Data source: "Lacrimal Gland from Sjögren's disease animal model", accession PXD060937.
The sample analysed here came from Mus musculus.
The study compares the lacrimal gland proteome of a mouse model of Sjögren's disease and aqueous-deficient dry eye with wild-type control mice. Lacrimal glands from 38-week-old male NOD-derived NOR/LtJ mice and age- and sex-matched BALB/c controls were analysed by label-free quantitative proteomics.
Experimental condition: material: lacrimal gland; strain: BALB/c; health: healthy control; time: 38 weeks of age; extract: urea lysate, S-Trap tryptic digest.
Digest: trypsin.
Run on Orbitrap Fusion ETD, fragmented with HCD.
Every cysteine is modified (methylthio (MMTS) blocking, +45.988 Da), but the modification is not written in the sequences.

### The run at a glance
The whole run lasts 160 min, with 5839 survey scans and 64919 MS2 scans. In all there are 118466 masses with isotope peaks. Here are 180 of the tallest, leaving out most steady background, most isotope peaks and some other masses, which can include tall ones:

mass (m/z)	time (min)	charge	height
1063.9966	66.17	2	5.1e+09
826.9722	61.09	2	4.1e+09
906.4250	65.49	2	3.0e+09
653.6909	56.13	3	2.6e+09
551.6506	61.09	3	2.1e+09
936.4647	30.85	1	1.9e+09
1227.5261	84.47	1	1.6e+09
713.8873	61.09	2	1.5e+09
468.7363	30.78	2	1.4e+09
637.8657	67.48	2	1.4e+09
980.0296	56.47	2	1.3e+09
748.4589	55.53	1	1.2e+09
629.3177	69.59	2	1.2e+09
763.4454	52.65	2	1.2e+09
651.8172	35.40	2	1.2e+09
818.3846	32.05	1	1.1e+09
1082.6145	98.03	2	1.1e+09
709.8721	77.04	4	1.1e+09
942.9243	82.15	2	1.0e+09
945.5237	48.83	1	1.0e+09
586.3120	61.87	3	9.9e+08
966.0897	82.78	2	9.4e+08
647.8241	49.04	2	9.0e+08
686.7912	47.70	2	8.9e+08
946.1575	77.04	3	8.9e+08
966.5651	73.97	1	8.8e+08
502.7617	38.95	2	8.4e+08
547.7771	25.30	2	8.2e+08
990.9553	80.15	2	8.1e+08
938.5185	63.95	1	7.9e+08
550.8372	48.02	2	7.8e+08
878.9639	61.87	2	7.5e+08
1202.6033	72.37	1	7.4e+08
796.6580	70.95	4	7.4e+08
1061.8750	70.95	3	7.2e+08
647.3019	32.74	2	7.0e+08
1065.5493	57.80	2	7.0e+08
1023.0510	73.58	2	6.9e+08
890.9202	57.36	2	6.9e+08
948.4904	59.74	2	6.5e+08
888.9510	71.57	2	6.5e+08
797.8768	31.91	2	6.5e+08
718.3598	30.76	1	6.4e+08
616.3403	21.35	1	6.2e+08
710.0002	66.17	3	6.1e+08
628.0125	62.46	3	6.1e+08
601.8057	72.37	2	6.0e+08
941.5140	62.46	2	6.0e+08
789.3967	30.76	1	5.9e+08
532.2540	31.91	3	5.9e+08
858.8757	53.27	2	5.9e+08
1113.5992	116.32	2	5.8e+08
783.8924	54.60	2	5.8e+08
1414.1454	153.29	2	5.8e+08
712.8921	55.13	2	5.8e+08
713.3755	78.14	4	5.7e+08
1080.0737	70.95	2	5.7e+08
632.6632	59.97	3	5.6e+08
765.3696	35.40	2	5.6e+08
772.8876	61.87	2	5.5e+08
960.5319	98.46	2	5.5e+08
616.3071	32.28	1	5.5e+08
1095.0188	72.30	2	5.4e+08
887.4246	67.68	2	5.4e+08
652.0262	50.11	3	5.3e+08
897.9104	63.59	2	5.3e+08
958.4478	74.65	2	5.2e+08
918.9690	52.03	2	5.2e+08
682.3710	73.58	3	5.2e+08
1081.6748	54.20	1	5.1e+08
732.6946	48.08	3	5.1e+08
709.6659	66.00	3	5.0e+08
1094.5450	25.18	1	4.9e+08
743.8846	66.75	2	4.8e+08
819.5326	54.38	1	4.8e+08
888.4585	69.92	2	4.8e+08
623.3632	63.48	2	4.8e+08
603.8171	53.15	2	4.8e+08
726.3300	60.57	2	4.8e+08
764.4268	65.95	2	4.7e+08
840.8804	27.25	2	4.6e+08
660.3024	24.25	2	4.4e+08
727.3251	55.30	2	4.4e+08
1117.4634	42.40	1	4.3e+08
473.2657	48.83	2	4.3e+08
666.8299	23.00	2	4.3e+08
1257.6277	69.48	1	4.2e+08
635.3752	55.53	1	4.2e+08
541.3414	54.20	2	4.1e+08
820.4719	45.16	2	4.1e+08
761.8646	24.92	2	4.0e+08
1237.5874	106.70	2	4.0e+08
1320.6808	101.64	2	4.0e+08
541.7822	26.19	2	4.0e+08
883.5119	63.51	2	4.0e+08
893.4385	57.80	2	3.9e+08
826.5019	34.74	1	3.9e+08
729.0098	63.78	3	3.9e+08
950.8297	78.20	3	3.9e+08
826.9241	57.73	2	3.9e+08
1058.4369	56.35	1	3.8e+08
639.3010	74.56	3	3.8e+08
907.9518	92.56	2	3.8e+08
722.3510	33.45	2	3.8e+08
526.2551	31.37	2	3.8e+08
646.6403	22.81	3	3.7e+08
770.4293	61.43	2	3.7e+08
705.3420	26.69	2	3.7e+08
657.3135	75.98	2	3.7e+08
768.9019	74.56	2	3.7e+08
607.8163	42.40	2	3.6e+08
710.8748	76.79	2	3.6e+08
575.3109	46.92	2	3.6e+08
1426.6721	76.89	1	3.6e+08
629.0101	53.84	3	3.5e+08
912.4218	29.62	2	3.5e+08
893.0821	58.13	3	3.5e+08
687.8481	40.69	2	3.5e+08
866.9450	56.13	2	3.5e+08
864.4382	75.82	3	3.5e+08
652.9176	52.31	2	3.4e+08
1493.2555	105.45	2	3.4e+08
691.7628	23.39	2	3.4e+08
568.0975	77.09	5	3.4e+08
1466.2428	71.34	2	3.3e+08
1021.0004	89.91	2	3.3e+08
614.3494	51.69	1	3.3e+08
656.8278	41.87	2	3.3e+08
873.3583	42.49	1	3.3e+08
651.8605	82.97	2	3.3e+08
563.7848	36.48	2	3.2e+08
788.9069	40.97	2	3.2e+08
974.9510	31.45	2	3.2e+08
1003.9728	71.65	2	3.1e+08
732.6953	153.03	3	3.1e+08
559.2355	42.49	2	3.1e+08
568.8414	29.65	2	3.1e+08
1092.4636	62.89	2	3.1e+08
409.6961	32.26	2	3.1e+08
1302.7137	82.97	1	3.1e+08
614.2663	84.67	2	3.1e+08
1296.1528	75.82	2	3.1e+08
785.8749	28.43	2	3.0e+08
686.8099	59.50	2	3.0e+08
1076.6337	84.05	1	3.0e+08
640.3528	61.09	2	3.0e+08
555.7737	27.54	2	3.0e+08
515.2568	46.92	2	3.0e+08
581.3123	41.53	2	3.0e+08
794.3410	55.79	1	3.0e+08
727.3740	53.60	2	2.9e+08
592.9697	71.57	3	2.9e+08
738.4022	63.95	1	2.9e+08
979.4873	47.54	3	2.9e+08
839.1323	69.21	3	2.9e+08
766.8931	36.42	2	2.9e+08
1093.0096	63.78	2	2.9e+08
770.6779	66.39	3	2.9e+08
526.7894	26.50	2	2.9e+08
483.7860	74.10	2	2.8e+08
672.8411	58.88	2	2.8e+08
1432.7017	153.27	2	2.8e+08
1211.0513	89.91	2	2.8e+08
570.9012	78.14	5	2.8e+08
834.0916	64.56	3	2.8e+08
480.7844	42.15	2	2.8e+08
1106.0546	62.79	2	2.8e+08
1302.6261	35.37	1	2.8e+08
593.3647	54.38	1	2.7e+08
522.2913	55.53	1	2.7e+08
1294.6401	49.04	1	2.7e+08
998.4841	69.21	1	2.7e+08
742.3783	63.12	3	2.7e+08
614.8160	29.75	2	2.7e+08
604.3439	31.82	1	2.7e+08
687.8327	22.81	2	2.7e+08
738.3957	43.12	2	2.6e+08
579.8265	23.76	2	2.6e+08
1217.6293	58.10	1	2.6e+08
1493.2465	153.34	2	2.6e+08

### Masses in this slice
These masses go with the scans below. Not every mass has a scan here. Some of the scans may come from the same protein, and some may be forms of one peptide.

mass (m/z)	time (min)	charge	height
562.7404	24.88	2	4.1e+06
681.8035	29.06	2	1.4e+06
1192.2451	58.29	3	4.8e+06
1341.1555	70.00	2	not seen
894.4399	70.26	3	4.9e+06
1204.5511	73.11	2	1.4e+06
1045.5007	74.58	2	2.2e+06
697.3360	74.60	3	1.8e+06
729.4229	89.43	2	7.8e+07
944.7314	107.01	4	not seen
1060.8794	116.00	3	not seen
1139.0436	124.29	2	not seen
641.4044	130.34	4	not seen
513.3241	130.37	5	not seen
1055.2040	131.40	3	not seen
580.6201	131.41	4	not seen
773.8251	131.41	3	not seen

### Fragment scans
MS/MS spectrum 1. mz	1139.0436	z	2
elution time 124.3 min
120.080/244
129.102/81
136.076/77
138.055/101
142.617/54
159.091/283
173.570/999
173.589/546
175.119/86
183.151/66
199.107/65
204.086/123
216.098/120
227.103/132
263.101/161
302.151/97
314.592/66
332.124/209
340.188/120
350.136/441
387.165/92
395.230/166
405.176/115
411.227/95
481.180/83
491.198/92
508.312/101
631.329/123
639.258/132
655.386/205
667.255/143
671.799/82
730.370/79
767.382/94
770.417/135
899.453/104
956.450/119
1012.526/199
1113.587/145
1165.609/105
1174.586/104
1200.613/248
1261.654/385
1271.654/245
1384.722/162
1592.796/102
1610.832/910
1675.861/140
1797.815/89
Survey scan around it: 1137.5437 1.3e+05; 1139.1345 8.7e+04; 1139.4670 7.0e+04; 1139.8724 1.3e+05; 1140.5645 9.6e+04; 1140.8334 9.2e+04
Fragment matches:
m/z 1610.832: y14
m/z 350.136: b3
m/z 159.091: imm W
m/z 1200.613: y10
m/z 1271.654: y11
m/z 120.080: imm F
m/z 332.124: b3-H2O
m/z 655.386: y5
m/z 1012.526: y8
m/z 395.230: y3
m/z 1384.722: y12
m/z 263.101: b2
m/z 1113.587: y9
m/z 667.255: b5
m/z 770.417: y6
m/z 639.258: a5
m/z 227.103: internal PE
m/z 340.188: internal PEL
m/z 899.453: y7
m/z 1592.796: y14-H2O
m/z 508.312: y4
m/z 411.227: internal PELA
m/z 481.180: b4
m/z 129.102: y1-H2O
m/z 199.107: internal PE-CO
ID: FDSMWPELASTLEDFLFTK (0.99)

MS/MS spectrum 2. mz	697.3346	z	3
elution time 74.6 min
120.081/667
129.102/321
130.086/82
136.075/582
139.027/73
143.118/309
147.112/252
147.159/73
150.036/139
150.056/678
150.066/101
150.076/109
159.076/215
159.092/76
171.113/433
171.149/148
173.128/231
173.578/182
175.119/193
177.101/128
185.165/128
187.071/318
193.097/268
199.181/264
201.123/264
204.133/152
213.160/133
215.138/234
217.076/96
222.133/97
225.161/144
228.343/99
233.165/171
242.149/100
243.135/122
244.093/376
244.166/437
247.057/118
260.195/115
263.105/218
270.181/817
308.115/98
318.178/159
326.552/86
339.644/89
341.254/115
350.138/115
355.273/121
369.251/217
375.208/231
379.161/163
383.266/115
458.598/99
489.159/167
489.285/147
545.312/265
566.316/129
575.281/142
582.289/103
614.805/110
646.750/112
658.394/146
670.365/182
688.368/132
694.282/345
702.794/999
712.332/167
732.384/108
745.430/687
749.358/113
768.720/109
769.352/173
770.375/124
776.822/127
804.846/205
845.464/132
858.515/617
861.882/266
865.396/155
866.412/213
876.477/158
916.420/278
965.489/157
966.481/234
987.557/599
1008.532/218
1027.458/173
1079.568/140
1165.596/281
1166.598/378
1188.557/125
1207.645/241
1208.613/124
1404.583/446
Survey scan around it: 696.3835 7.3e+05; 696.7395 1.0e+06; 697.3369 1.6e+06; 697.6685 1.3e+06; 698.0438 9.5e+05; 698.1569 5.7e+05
Fragment matches:
m/z 702.794: y12²⁺
m/z 270.181: b3
m/z 120.081: imm F
m/z 1404.583: y12
m/z 171.113: b2
m/z 694.282: y12-NH3²⁺
m/z 129.102: y1-H2O
m/z 143.118: a2
m/z 916.420: y8
m/z 147.112: y1
m/z 369.251: b4
m/z 804.846: y14²⁺
m/z 769.352: y7
m/z 1027.458: y9-NH3
m/z 489.159: internal PCNQ
m/z 712.332: y6
m/z 318.178: y3
m/z 204.133: y2
m/z 575.281: y5
m/z 341.254: a4
m/z 749.358: b14-H2O²⁺
m/z 130.086: y1-NH3
ID: GLVVLGFPCNQFGHQENGK (0.99)

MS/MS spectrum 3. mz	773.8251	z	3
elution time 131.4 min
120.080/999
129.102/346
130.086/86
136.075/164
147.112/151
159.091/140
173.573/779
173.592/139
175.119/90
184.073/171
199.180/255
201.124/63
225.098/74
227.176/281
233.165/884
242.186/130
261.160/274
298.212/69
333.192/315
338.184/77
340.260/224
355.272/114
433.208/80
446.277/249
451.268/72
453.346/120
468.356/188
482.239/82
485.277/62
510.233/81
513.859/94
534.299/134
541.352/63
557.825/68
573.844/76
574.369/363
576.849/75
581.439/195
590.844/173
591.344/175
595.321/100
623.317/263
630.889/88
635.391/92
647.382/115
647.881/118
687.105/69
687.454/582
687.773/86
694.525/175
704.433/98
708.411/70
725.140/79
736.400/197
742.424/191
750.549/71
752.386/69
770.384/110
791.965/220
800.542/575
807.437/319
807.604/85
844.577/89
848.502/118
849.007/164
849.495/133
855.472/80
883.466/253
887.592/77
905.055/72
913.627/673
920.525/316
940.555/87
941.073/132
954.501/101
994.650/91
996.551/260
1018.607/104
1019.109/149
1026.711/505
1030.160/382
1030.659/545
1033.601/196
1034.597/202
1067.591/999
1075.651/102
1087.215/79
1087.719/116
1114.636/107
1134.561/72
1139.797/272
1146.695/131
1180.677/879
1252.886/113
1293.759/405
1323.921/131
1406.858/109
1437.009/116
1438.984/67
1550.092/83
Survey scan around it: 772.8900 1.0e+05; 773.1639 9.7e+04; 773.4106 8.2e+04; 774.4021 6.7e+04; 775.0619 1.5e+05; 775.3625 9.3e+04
Fragment matches:
m/z 120.080: imm F
m/z 1067.591: b10
m/z 233.165: a2
m/z 1180.677: b11
m/z 913.627: y7
m/z 687.454: y5
m/z 800.542: y6
m/z 1030.659: y18²⁺+i
m/z 1026.711: y8
m/z 1293.759: b12
m/z 1030.160: y18²⁺
m/z 574.369: y4
m/z 129.102: y1-H2O
m/z 333.192: y2
m/z 227.176: internal LL
m/z 261.160: b2
m/z 1139.797: y9
m/z 996.551: b9
m/z 199.180: internal LL-CO
m/z 883.466: b8
m/z 446.277: y3
m/z 340.260: internal IIL
m/z 468.356: internal LLLK
m/z 591.344: b11²⁺+i
m/z 590.844: b11²⁺
m/z 147.112: y1
m/z 159.091: imm W
m/z 534.299: b10²⁺
m/z 1323.921: y11
m/z 242.186: internal LK
m/z 453.346: internal IILL
m/z 647.881: b12²⁺+i
m/z 1437.009: y12
m/z 647.382: b12²⁺
m/z 355.272: internal LLK
m/z 1252.886: y10
m/z 770.384: b7
m/z 1406.858: b13
m/z 513.859: y8²⁺
m/z 130.086: y1-NH3
m/z 1550.092: y13
m/z 433.208: b4
m/z 855.472: a8
m/z 338.184: internal LSH
m/z 887.592: y15²⁺
m/z 225.098: internal SH
m/z 451.268: internal LSHL
m/z 687.105: y18³⁺
m/z 298.212: internal LLA
m/z 201.124: internal LS
m/z 541.352: internal LKIW
ID: FLGDLSHLLAIILLLLKIWK (0.99)

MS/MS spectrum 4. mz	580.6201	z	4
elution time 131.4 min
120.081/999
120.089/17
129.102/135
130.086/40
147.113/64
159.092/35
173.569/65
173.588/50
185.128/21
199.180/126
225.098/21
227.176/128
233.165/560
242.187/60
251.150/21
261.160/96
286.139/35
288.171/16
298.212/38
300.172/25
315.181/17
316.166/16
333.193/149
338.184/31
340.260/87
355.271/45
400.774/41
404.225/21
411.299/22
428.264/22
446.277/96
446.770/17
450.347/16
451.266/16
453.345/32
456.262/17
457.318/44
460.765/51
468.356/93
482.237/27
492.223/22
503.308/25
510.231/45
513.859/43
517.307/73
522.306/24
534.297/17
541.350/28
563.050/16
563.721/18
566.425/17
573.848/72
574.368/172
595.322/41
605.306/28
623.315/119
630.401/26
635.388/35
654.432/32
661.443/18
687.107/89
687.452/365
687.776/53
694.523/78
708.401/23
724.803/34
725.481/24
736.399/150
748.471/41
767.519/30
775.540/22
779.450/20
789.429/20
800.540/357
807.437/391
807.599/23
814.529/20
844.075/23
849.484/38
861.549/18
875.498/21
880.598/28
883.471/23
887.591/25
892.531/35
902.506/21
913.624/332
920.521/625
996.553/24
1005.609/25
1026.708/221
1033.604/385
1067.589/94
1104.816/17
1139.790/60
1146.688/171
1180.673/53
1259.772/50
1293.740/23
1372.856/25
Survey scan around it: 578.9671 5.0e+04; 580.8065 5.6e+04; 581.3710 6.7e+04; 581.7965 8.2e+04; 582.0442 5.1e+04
The same neutral mass as scan 3, in a different charge state and at about the same time. Recurring here: scan 3's y5, y6, y7, y8, y8²⁺, y9, y15²⁺ and y18³⁺.
Fragment matches:
m/z 120.081: imm F
m/z 233.165: a2
m/z 687.452: y5
m/z 800.540: y6
m/z 913.624: y7
m/z 1026.708: y8
m/z 574.368: y4
m/z 333.193: y2
m/z 129.102: y1-H2O
m/z 227.176: internal LL
m/z 199.180: internal LL-CO
m/z 261.160: b2
m/z 446.277: y3
m/z 1067.589: b10
m/z 468.356: internal LLLK
m/z 687.107: y18³⁺
m/z 340.260: internal IIL
m/z 147.113: y1
m/z 1139.790: y9
m/z 242.187: internal LK
m/z 1180.673: b11
m/z 355.271: internal LLK
m/z 457.318: y7²⁺
m/z 513.859: y8²⁺
m/z 400.774: y6²⁺
m/z 130.086: y1-NH3
m/z 298.212: internal LLA
m/z 286.139: internal LGD
m/z 159.092: imm W
m/z 724.803: y19³⁺
m/z 453.345: internal IILL
m/z 338.184: internal LSH
m/z 541.350: internal LKIW
m/z 300.172: b3-H2O
m/z 887.591: y15²⁺
m/z 996.553: b9
m/z 883.471: b8
m/z 844.075: y14²⁺
m/z 411.299: internal LLAI
m/z 775.540: y13²⁺
m/z 428.264: y3-H2O
m/z 225.098: internal SH
m/z 251.150: internal HL
m/z 185.128: internal LA
m/z 534.297: b10²⁺
m/z 315.181: y2-H2O
m/z 451.266: internal LSHL
m/z 563.050: y14³⁺
m/z 316.166: y2-NH3
ID: FLGDLSHLLAIILLLLKIWK (0.99)

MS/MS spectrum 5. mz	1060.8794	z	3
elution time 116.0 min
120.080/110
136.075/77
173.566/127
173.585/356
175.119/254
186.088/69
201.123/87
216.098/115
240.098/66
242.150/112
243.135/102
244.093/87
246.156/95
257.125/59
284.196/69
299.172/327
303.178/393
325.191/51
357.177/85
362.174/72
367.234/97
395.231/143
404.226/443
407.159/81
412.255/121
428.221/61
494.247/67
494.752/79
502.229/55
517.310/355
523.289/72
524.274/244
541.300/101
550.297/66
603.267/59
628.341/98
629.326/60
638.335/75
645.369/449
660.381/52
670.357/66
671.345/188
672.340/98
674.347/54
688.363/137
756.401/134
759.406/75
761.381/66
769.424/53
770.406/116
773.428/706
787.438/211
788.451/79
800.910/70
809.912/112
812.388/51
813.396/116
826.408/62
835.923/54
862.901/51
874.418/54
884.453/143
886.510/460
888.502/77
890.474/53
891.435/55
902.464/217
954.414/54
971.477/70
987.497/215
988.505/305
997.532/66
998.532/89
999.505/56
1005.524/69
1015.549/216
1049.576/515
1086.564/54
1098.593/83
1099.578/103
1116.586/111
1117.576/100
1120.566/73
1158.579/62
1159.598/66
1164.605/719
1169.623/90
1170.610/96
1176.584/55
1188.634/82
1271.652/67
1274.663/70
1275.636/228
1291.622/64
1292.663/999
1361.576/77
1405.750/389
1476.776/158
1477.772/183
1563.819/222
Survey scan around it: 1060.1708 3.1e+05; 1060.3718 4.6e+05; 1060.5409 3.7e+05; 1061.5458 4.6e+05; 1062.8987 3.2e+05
Fragment matches:
m/z 1292.663: y11
m/z 1164.605: y10
m/z 773.428: y7
m/z 1049.576: y9
m/z 886.510: y8
m/z 645.369: y6
m/z 404.226: y4
m/z 303.178: y3
m/z 1405.750: y12
m/z 517.310: y5
m/z 299.172: b3
m/z 988.505: y18-H2O²⁺
m/z 175.119: y1
m/z 524.274: b5-NH3
m/z 1275.636: y11-NH3
m/z 1563.819: y14
m/z 902.464: b8
m/z 1015.549: b9
m/z 787.438: b7
m/z 671.345: b6-NH3
m/z 1477.772: y13+i
m/z 1476.776: y13
m/z 395.231: b4-NH3
m/z 884.453: b8-H2O
m/z 688.363: b6
m/z 756.401: y7-NH3
m/z 412.255: b4
m/z 770.406: b7-NH3
m/z 216.098: internal TN
m/z 242.150: internal IQ
m/z 1116.586: b10
m/z 120.080: imm F
m/z 1099.578: b10-NH3
m/z 243.135: internal LE
m/z 541.300: b5
m/z 628.341: y6-NH3
m/z 1170.610: b11-NH3
m/z 246.156: y2
m/z 1169.623: b11-H2O
m/z 244.093: internal QD
m/z 357.177: internal IQD
m/z 1098.593: b10-H2O
m/z 407.159: internal QDY
m/z 136.075: imm Y
m/z 523.289: b5-H2O
m/z 362.174: internal FVD
m/z 284.196: internal GLL
m/z 186.088: b2
m/z 1271.652: b12-NH3
m/z 997.532: b9-H2O
m/z 670.357: b6-H2O
m/z 257.125: internal QQ
m/z 769.424: b7-H2O
ID: QGLLEFVDITATNNTSAIQDYLQQLTGAR (0.99)

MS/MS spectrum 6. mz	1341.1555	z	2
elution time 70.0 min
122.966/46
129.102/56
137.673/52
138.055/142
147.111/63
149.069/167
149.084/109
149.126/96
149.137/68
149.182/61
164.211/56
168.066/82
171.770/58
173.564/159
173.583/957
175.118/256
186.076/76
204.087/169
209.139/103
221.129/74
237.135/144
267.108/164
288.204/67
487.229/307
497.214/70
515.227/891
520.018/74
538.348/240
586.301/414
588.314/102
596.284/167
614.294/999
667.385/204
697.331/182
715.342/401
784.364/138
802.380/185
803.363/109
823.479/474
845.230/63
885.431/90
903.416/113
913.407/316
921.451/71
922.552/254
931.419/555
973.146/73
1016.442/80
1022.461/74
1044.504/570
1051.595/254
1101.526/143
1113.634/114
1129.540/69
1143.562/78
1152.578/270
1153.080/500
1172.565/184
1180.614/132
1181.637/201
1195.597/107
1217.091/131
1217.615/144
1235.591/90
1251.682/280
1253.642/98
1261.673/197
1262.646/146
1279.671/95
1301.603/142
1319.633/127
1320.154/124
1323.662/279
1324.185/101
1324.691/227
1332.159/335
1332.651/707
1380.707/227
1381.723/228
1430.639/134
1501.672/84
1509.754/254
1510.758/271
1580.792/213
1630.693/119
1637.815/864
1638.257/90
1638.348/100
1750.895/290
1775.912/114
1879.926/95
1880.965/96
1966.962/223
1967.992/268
Fragment matches:
m/z 614.294: b5
m/z 515.227: b4
m/z 1637.815: y15
m/z 1332.651: prec-NH3²⁺
m/z 1044.504: b9
m/z 931.419: b8
m/z 1153.080: y21²⁺+i
m/z 823.479: y7
m/z 586.301: a5
m/z 715.342: b6
m/z 1332.159: prec-H2O²⁺
m/z 913.407: b8-H2O
m/z 487.229: a4
m/z 1750.895: y16
m/z 1251.682: y11
m/z 1510.758: y13+i
m/z 1152.578: y21²⁺
m/z 175.118: y1
m/z 922.552: y8
m/z 1051.595: y9
m/z 1509.754: y13
m/z 538.348: y4
m/z 1380.707: y12
m/z 1966.962: y18
m/z 1580.792: y14
m/z 667.385: y5
m/z 802.380: b7
m/z 1172.565: b11
m/z 697.331: b6-H2O
m/z 596.284: b5-H2O
m/z 267.108: internal EH
m/z 237.135: internal HV
m/z 1101.526: b10
m/z 1301.603: b12
m/z 784.364: b7-H2O
m/z 1430.639: b13
m/z 1180.614: y10
m/z 1217.091: y22²⁺
m/z 1630.693: b15
m/z 903.416: a8
m/z 209.139: internal HV-CO
m/z 1879.926: y17
m/z 1501.672: b14
m/z 1143.562: y21-H2O²⁺
m/z 221.129: a2
m/z 497.214: b4-H2O
m/z 288.204: y2
ID: TFEHVTSEIGAEEAEEVGVEHLLR (0.99)

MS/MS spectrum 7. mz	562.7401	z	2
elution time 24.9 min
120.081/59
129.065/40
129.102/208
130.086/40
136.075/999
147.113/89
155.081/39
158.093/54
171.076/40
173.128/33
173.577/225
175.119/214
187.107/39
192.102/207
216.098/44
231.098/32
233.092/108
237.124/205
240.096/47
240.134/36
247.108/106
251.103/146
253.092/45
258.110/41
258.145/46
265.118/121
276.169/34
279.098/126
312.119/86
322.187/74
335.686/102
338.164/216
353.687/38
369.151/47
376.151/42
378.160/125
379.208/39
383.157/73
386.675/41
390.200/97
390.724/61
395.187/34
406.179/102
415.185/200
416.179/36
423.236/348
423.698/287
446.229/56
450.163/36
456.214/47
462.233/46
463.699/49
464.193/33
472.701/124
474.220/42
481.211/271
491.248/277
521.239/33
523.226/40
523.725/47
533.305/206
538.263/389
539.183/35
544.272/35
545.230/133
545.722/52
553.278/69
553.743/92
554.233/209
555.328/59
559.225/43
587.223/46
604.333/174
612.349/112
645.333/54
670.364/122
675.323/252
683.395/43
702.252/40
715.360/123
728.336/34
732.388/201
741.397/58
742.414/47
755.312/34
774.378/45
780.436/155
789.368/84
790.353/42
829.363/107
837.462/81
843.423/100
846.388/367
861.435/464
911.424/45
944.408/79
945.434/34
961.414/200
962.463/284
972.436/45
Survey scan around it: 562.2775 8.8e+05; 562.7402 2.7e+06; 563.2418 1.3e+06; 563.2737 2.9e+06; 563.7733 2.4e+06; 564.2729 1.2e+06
Fragment matches:
m/z 136.075: imm Y
m/z 538.263: y4
m/z 846.388: y7
m/z 423.236: y3
m/z 423.698: y7²⁺
m/z 481.211: y8²⁺
m/z 675.323: y5
m/z 338.164: y5²⁺
m/z 175.119: y1
m/z 554.233: prec-NH3²⁺
m/z 961.414: y8
m/z 415.185: y7-NH3²⁺
m/z 251.103: a2
m/z 279.098: b2
m/z 472.701: y8-NH3²⁺
m/z 829.363: y7-NH3
m/z 553.743: prec-H2O²⁺
m/z 789.368: y6
m/z 322.187: y2
m/z 120.081: imm F
m/z 158.093: y1-NH3
m/z 587.223: b5
m/z 253.092: internal HD
m/z 559.225: a5
m/z 386.675: y6-NH3²⁺
m/z 702.252: b6
m/z 450.163: b4
m/z 395.187: y6²⁺
m/z 521.239: y4-NH3
ID: YDGNHDTFR (0.99)

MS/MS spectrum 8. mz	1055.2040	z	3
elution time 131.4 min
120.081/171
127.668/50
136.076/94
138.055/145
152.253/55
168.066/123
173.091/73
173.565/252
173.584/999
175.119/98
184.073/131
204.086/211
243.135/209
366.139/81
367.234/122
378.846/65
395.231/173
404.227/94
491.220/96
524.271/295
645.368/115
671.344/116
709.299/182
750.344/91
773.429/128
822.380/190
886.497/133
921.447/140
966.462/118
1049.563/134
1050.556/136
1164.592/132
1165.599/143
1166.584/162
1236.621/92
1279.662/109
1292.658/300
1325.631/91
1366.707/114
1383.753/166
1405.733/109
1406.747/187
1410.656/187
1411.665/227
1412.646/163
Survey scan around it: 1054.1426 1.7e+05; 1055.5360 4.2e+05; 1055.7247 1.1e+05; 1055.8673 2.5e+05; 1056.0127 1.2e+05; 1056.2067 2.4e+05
Relative to scan 5, the neutral mass is about 17.03 Da lighter. The peaks in common include that scan's y4, y6, y7, y8, y9, y10, y11 and y12. Moved by the same mass: scan 5's b4 to 395.231, b5 to 524.271, b6 to 671.344.
Fragment matches:
m/z 1292.658: y11
m/z 524.271: b5
m/z 395.231: b4
m/z 120.081: imm F
m/z 1165.599: y10+i
m/z 1049.563: y9
m/z 886.497: y8
m/z 1164.592: y10
m/z 773.429: y7
m/z 367.234: a4
m/z 671.344: b6
m/z 645.368: y6
m/z 1405.733: y12
m/z 175.119: y1
m/z 404.227: y4
m/z 136.076: imm Y
ID: (-17.03)-QGLLEFVDITATNNTSAIQDYLQQLTGAR (0.90)

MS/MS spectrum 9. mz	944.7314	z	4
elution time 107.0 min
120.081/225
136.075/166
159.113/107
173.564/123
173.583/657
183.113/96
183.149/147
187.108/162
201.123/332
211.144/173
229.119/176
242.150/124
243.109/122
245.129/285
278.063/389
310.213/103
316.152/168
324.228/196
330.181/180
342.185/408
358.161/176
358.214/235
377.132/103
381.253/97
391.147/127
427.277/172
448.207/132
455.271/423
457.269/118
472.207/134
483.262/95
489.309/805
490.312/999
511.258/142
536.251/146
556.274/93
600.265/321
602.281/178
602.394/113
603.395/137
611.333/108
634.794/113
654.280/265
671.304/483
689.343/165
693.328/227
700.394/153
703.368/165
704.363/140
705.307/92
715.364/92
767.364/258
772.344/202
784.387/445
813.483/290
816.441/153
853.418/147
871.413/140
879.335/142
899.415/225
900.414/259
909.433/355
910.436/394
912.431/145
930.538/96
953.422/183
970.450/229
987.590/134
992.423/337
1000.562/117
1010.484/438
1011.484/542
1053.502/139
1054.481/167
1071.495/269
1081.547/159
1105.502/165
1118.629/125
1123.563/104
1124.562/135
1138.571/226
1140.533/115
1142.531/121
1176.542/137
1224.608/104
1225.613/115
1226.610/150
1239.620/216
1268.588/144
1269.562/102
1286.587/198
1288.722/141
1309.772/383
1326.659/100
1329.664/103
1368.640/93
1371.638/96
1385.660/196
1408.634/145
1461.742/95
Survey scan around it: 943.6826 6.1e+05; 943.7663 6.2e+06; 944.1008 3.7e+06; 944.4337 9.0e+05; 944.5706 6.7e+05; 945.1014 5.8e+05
Fragment matches:
m/z 1138.571: y10
m/z 1239.620: y11
m/z 772.344: y6
m/z 316.152: b3
m/z 187.108: b2
m/z 1081.547: y9
m/z 871.413: y7
m/z 159.113: a2
ID: SVEIQNALGSDIIMQLDHVVSSTVTGPLVEEAMHR (0.60); anything else (0.40)

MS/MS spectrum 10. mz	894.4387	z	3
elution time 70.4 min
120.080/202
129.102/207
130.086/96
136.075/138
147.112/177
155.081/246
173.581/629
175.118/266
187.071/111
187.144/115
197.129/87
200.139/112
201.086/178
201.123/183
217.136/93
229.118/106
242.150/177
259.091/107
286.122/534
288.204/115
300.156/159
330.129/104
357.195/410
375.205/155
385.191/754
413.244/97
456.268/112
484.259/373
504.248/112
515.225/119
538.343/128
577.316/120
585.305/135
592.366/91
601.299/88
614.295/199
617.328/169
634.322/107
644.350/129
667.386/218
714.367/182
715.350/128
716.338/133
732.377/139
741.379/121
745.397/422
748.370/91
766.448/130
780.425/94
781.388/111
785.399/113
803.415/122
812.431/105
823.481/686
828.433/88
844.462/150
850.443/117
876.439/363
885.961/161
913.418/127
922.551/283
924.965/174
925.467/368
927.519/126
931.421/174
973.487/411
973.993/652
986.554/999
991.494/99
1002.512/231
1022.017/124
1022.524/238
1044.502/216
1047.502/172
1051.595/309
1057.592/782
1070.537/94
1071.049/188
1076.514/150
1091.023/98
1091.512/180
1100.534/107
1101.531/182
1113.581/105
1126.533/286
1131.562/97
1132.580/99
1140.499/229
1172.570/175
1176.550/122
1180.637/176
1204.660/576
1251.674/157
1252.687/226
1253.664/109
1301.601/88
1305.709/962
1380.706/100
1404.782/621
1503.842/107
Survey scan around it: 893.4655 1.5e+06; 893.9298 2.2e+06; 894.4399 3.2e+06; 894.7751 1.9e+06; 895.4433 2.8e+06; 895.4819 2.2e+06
Same neutral mass as scan 6, in a different charge state and at about the same time. Shared peaks include scan 6's y4, y5, y7, y8, y9, y10, y11 and y12.
Fragment matches:
m/z 823.481: y7
m/z 1051.595: y9
m/z 922.551: y8
m/z 175.118: y1
m/z 1252.687: y11+i
m/z 667.386: y5
m/z 1044.502: b9
m/z 120.080: imm F
m/z 614.295: b5
m/z 1101.531: b10
m/z 1180.637: y10
m/z 1172.570: b11
m/z 931.421: b8
m/z 617.328: y11-H2O²⁺
m/z 1251.674: y11
m/z 766.448: y6
m/z 715.350: b6
m/z 538.343: y4
m/z 913.418: b8-H2O
m/z 515.225: b4
m/z 288.204: y2
m/z 1380.706: y12
m/z 1301.601: b12
ID: TFEHVTSEIGAEEAEEVGVEHLLR (0.99)

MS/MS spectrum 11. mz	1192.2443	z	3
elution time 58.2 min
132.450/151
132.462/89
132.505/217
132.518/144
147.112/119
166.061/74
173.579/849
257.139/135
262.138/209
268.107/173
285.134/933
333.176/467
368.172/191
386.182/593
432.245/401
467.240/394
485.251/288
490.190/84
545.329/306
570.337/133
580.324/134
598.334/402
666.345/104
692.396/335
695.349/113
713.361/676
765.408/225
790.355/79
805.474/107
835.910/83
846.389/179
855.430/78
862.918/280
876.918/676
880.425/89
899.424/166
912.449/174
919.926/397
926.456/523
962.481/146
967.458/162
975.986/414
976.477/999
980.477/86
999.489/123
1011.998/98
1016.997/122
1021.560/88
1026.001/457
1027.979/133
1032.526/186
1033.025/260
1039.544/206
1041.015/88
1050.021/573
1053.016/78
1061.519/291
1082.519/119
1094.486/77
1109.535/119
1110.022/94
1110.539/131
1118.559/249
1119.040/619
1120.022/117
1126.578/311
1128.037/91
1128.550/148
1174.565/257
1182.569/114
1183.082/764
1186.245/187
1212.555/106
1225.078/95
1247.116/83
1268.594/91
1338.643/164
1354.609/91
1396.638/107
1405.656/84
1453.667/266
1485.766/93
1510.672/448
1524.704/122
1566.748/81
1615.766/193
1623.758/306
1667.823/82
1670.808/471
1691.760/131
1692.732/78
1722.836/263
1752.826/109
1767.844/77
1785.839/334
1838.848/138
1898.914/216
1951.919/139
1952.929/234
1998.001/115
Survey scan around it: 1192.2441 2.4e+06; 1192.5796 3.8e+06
Fragment matches: none
ID: not identified

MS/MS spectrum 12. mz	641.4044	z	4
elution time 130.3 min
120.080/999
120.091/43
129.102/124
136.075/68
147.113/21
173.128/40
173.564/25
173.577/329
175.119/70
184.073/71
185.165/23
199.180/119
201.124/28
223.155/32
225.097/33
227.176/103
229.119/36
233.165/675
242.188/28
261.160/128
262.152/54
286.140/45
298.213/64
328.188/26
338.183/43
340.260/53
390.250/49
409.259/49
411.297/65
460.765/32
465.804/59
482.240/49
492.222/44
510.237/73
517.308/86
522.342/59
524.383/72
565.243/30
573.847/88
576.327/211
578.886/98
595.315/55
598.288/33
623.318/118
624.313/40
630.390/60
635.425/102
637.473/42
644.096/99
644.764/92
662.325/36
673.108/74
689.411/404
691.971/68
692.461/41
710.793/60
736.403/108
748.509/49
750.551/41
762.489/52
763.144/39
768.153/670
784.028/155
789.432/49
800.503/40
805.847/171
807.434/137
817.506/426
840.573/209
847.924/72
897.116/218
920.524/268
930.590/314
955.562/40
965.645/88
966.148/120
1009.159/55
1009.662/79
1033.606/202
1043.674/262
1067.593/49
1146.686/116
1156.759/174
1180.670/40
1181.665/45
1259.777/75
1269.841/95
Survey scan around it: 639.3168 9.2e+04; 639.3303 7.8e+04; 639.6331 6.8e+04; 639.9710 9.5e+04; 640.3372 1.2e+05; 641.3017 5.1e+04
Relative to scan 3, this peptide measures about 243.14 Da heavier. Recurring here: that scan's b2, b10 and b11. Moved by the same mass: that scan's y1 to 390.250 (y3 here), y2 to 576.327 (y4 here), y3 to 689.411 (y5 here), y4 to 817.506 (y6 here), y5 to 930.590 (y7 here).
Fragment matches:
m/z 120.080: imm F
m/z 233.165: a2
m/z 768.153: y20³⁺
m/z 817.506: y6
m/z 689.411: y5
m/z 930.590: y7
m/z 1043.674: y8
m/z 897.116: y15²⁺
m/z 576.327: y4
m/z 840.573: y14²⁺
m/z 1156.759: y9
m/z 805.847: y21³⁺
m/z 784.028: y13²⁺
m/z 261.160: b2
m/z 966.148: y16²⁺+i
m/z 199.180: internal LL-CO
m/z 227.176: internal LL
m/z 635.425: y10²⁺
m/z 644.096: y16³⁺
m/z 578.886: y9²⁺
m/z 1269.841: y10
m/z 965.645: y16²⁺
m/z 1009.662: y17²⁺+i
m/z 673.108: y17³⁺
m/z 175.119: y1
m/z 691.971: y11²⁺
m/z 411.297: internal LLAI
m/z 298.213: internal LLA
m/z 465.804: y7²⁺
m/z 522.342: y8²⁺
m/z 1009.159: y17²⁺
m/z 262.152: y2
m/z 340.260: internal IIL
m/z 409.259: y6²⁺
m/z 1067.593: b10
m/z 748.509: y12²⁺
m/z 390.250: y3
m/z 286.140: internal LGD
m/z 1181.665: b11+i
m/z 338.183: internal LSH
m/z 1180.670: b11
m/z 173.128: internal LS-CO
m/z 229.119: internal DL
m/z 225.097: internal SH
m/z 201.124: internal LS
m/z 242.188: internal LK
ID: FLGDLSHLLAIILLLLKIWKSR (0.99)

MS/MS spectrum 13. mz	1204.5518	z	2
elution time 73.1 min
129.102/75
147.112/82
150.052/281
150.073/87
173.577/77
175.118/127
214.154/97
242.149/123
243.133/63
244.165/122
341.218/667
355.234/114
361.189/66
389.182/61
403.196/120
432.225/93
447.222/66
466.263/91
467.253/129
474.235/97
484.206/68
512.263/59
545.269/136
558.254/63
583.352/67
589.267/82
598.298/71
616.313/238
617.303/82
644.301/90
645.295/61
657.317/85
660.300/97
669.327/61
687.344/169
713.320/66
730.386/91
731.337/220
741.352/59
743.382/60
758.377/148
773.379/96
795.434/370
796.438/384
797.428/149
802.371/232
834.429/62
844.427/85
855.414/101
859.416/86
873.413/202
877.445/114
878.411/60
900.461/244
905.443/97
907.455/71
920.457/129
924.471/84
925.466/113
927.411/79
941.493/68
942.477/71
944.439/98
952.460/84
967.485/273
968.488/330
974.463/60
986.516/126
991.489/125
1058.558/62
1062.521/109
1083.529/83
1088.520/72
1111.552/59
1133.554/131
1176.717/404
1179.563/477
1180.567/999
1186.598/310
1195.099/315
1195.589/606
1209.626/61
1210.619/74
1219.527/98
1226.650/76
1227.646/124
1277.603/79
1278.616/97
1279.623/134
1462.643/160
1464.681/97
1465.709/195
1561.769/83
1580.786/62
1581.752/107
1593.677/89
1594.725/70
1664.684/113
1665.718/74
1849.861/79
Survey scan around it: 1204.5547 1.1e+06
Fragment matches: none
ID: unidentified

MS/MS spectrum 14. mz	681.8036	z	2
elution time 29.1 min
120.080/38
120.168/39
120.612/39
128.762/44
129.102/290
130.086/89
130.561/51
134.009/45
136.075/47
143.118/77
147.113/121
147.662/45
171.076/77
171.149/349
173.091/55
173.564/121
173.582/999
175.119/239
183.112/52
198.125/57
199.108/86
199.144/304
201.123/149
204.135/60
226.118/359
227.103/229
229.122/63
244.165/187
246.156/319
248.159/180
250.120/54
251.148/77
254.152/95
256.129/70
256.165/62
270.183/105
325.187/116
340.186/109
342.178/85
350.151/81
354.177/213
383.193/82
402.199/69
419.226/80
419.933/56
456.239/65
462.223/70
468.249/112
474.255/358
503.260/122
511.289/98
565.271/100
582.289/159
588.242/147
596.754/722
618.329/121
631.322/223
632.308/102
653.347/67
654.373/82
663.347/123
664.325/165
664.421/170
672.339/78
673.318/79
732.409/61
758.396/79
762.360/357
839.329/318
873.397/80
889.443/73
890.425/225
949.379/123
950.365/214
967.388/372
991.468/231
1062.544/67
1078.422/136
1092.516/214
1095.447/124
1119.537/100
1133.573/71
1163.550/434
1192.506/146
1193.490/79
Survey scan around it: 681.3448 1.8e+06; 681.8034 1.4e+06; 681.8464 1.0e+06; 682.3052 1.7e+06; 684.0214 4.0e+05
Fragment matches:
m/z 596.754: y10²⁺
m/z 967.388: y8
m/z 474.255: y4
m/z 839.329: y7
m/z 129.102: y1-H2O
m/z 950.365: y8-NH3
m/z 354.177: internal PQQ
m/z 248.159: y2
m/z 588.242: y10-NH3²⁺
m/z 1192.506: y10
m/z 1078.422: y9-NH3
m/z 1095.447: y9
m/z 949.379: y8-H2O
m/z 147.113: y1
m/z 130.086: y1-NH3
m/z 143.118: a2
ID: VAPQQCSEPETK (0.99)
Further peaks fit a co-eluting peptide: VVATTQMQAADAR (2+), giving y1 175.119, b2 199.144, y2 246.156, b3 270.183, y5 503.260, y6 631.322, y7 762.360, y9 991.468, y10 1092.516, y11 1163.550

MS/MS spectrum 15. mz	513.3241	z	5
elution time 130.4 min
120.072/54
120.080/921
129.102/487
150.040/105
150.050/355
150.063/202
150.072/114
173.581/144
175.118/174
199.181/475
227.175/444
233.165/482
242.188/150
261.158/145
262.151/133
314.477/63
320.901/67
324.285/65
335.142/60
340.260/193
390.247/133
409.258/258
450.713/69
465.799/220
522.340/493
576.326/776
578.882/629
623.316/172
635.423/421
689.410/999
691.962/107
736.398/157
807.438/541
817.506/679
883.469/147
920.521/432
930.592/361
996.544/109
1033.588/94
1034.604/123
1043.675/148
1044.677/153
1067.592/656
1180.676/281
Same neutral mass as scan 12, at another charge and at about the same time. The peaks in common include that scan's y6²⁺, y7, y7²⁺, y8, y8²⁺, y9²⁺, y10²⁺ and y11²⁺.
Fragment matches:
m/z 689.410: y5
m/z 120.080: imm F
m/z 576.326: y4
m/z 817.506: y6
m/z 1067.592: b10
m/z 578.882: y9²⁺
m/z 522.340: y8²⁺
m/z 233.165: a2
m/z 199.181: internal LL-CO
m/z 227.175: internal LL
m/z 635.423: y10²⁺
m/z 930.592: y7
m/z 1180.676: b11
m/z 409.258: y6²⁺
m/z 465.799: y7²⁺
m/z 340.260: internal IIL
m/z 175.118: y1
m/z 1044.677: y8+i
m/z 242.188: internal LK
m/z 1043.675: y8
m/z 883.469: b8
m/z 261.158: b2
m/z 390.247: y3
m/z 262.151: y2
m/z 996.544: b9
m/z 691.962: y11²⁺
ID: FLGDLSHLLAIILLLLKIWKSR (0.99)

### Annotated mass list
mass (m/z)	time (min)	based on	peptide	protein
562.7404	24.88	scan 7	YDGNHDTFR	Kdelr1 (or a close relative)
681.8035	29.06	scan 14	VAPQQCSEPETK	Rabl6
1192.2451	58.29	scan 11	unknown	-
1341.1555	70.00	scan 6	TFEHVTSEIGAEEAEEVGVEHLLR	Psmd7
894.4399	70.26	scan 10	TFEHVTSEIGAEEAEEVGVEHLLR	Psmd7
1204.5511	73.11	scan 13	unknown	-
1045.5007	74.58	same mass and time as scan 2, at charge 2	GLVVLGFPCNQFGHQENGK	Gpx1
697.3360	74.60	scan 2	GLVVLGFPCNQFGHQENGK	Gpx1
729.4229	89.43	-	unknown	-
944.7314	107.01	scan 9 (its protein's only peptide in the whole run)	SVEIQNALGSDIIMQLDHVVSSTVTGPLVEEAMHR (uncertain)	Qtrt1, if the peptide is right (rests on one peptide)
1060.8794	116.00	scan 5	QGLLEFVDITATNNTSAIQDYLQQLTGAR	Glrx
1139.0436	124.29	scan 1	FDSMWPELASTLEDFLFTK	Mon2
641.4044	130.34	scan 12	FLGDLSHLLAIILLLLKIWKSR	Kdelr1
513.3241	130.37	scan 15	FLGDLSHLLAIILLLLKIWKSR	Kdelr1
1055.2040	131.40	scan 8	(-17.03)-QGLLEFVDITATNNTSAIQDYLQQLTGAR	Glrx
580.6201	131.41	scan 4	FLGDLSHLLAIILLLLKIWK	Kdelr1
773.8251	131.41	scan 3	FLGDLSHLLAIILLLLKIWK	Kdelr1

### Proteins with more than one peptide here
- Scans 3, 4, 7, 12 and 15: 3 peptides of ER lumen protein-retaining receptor 1 (Kdelr1, Q99JH8). These scans cover residues 6-27 and 86-94 of its 212 residues. 1 of the peptides could also come from a close relative.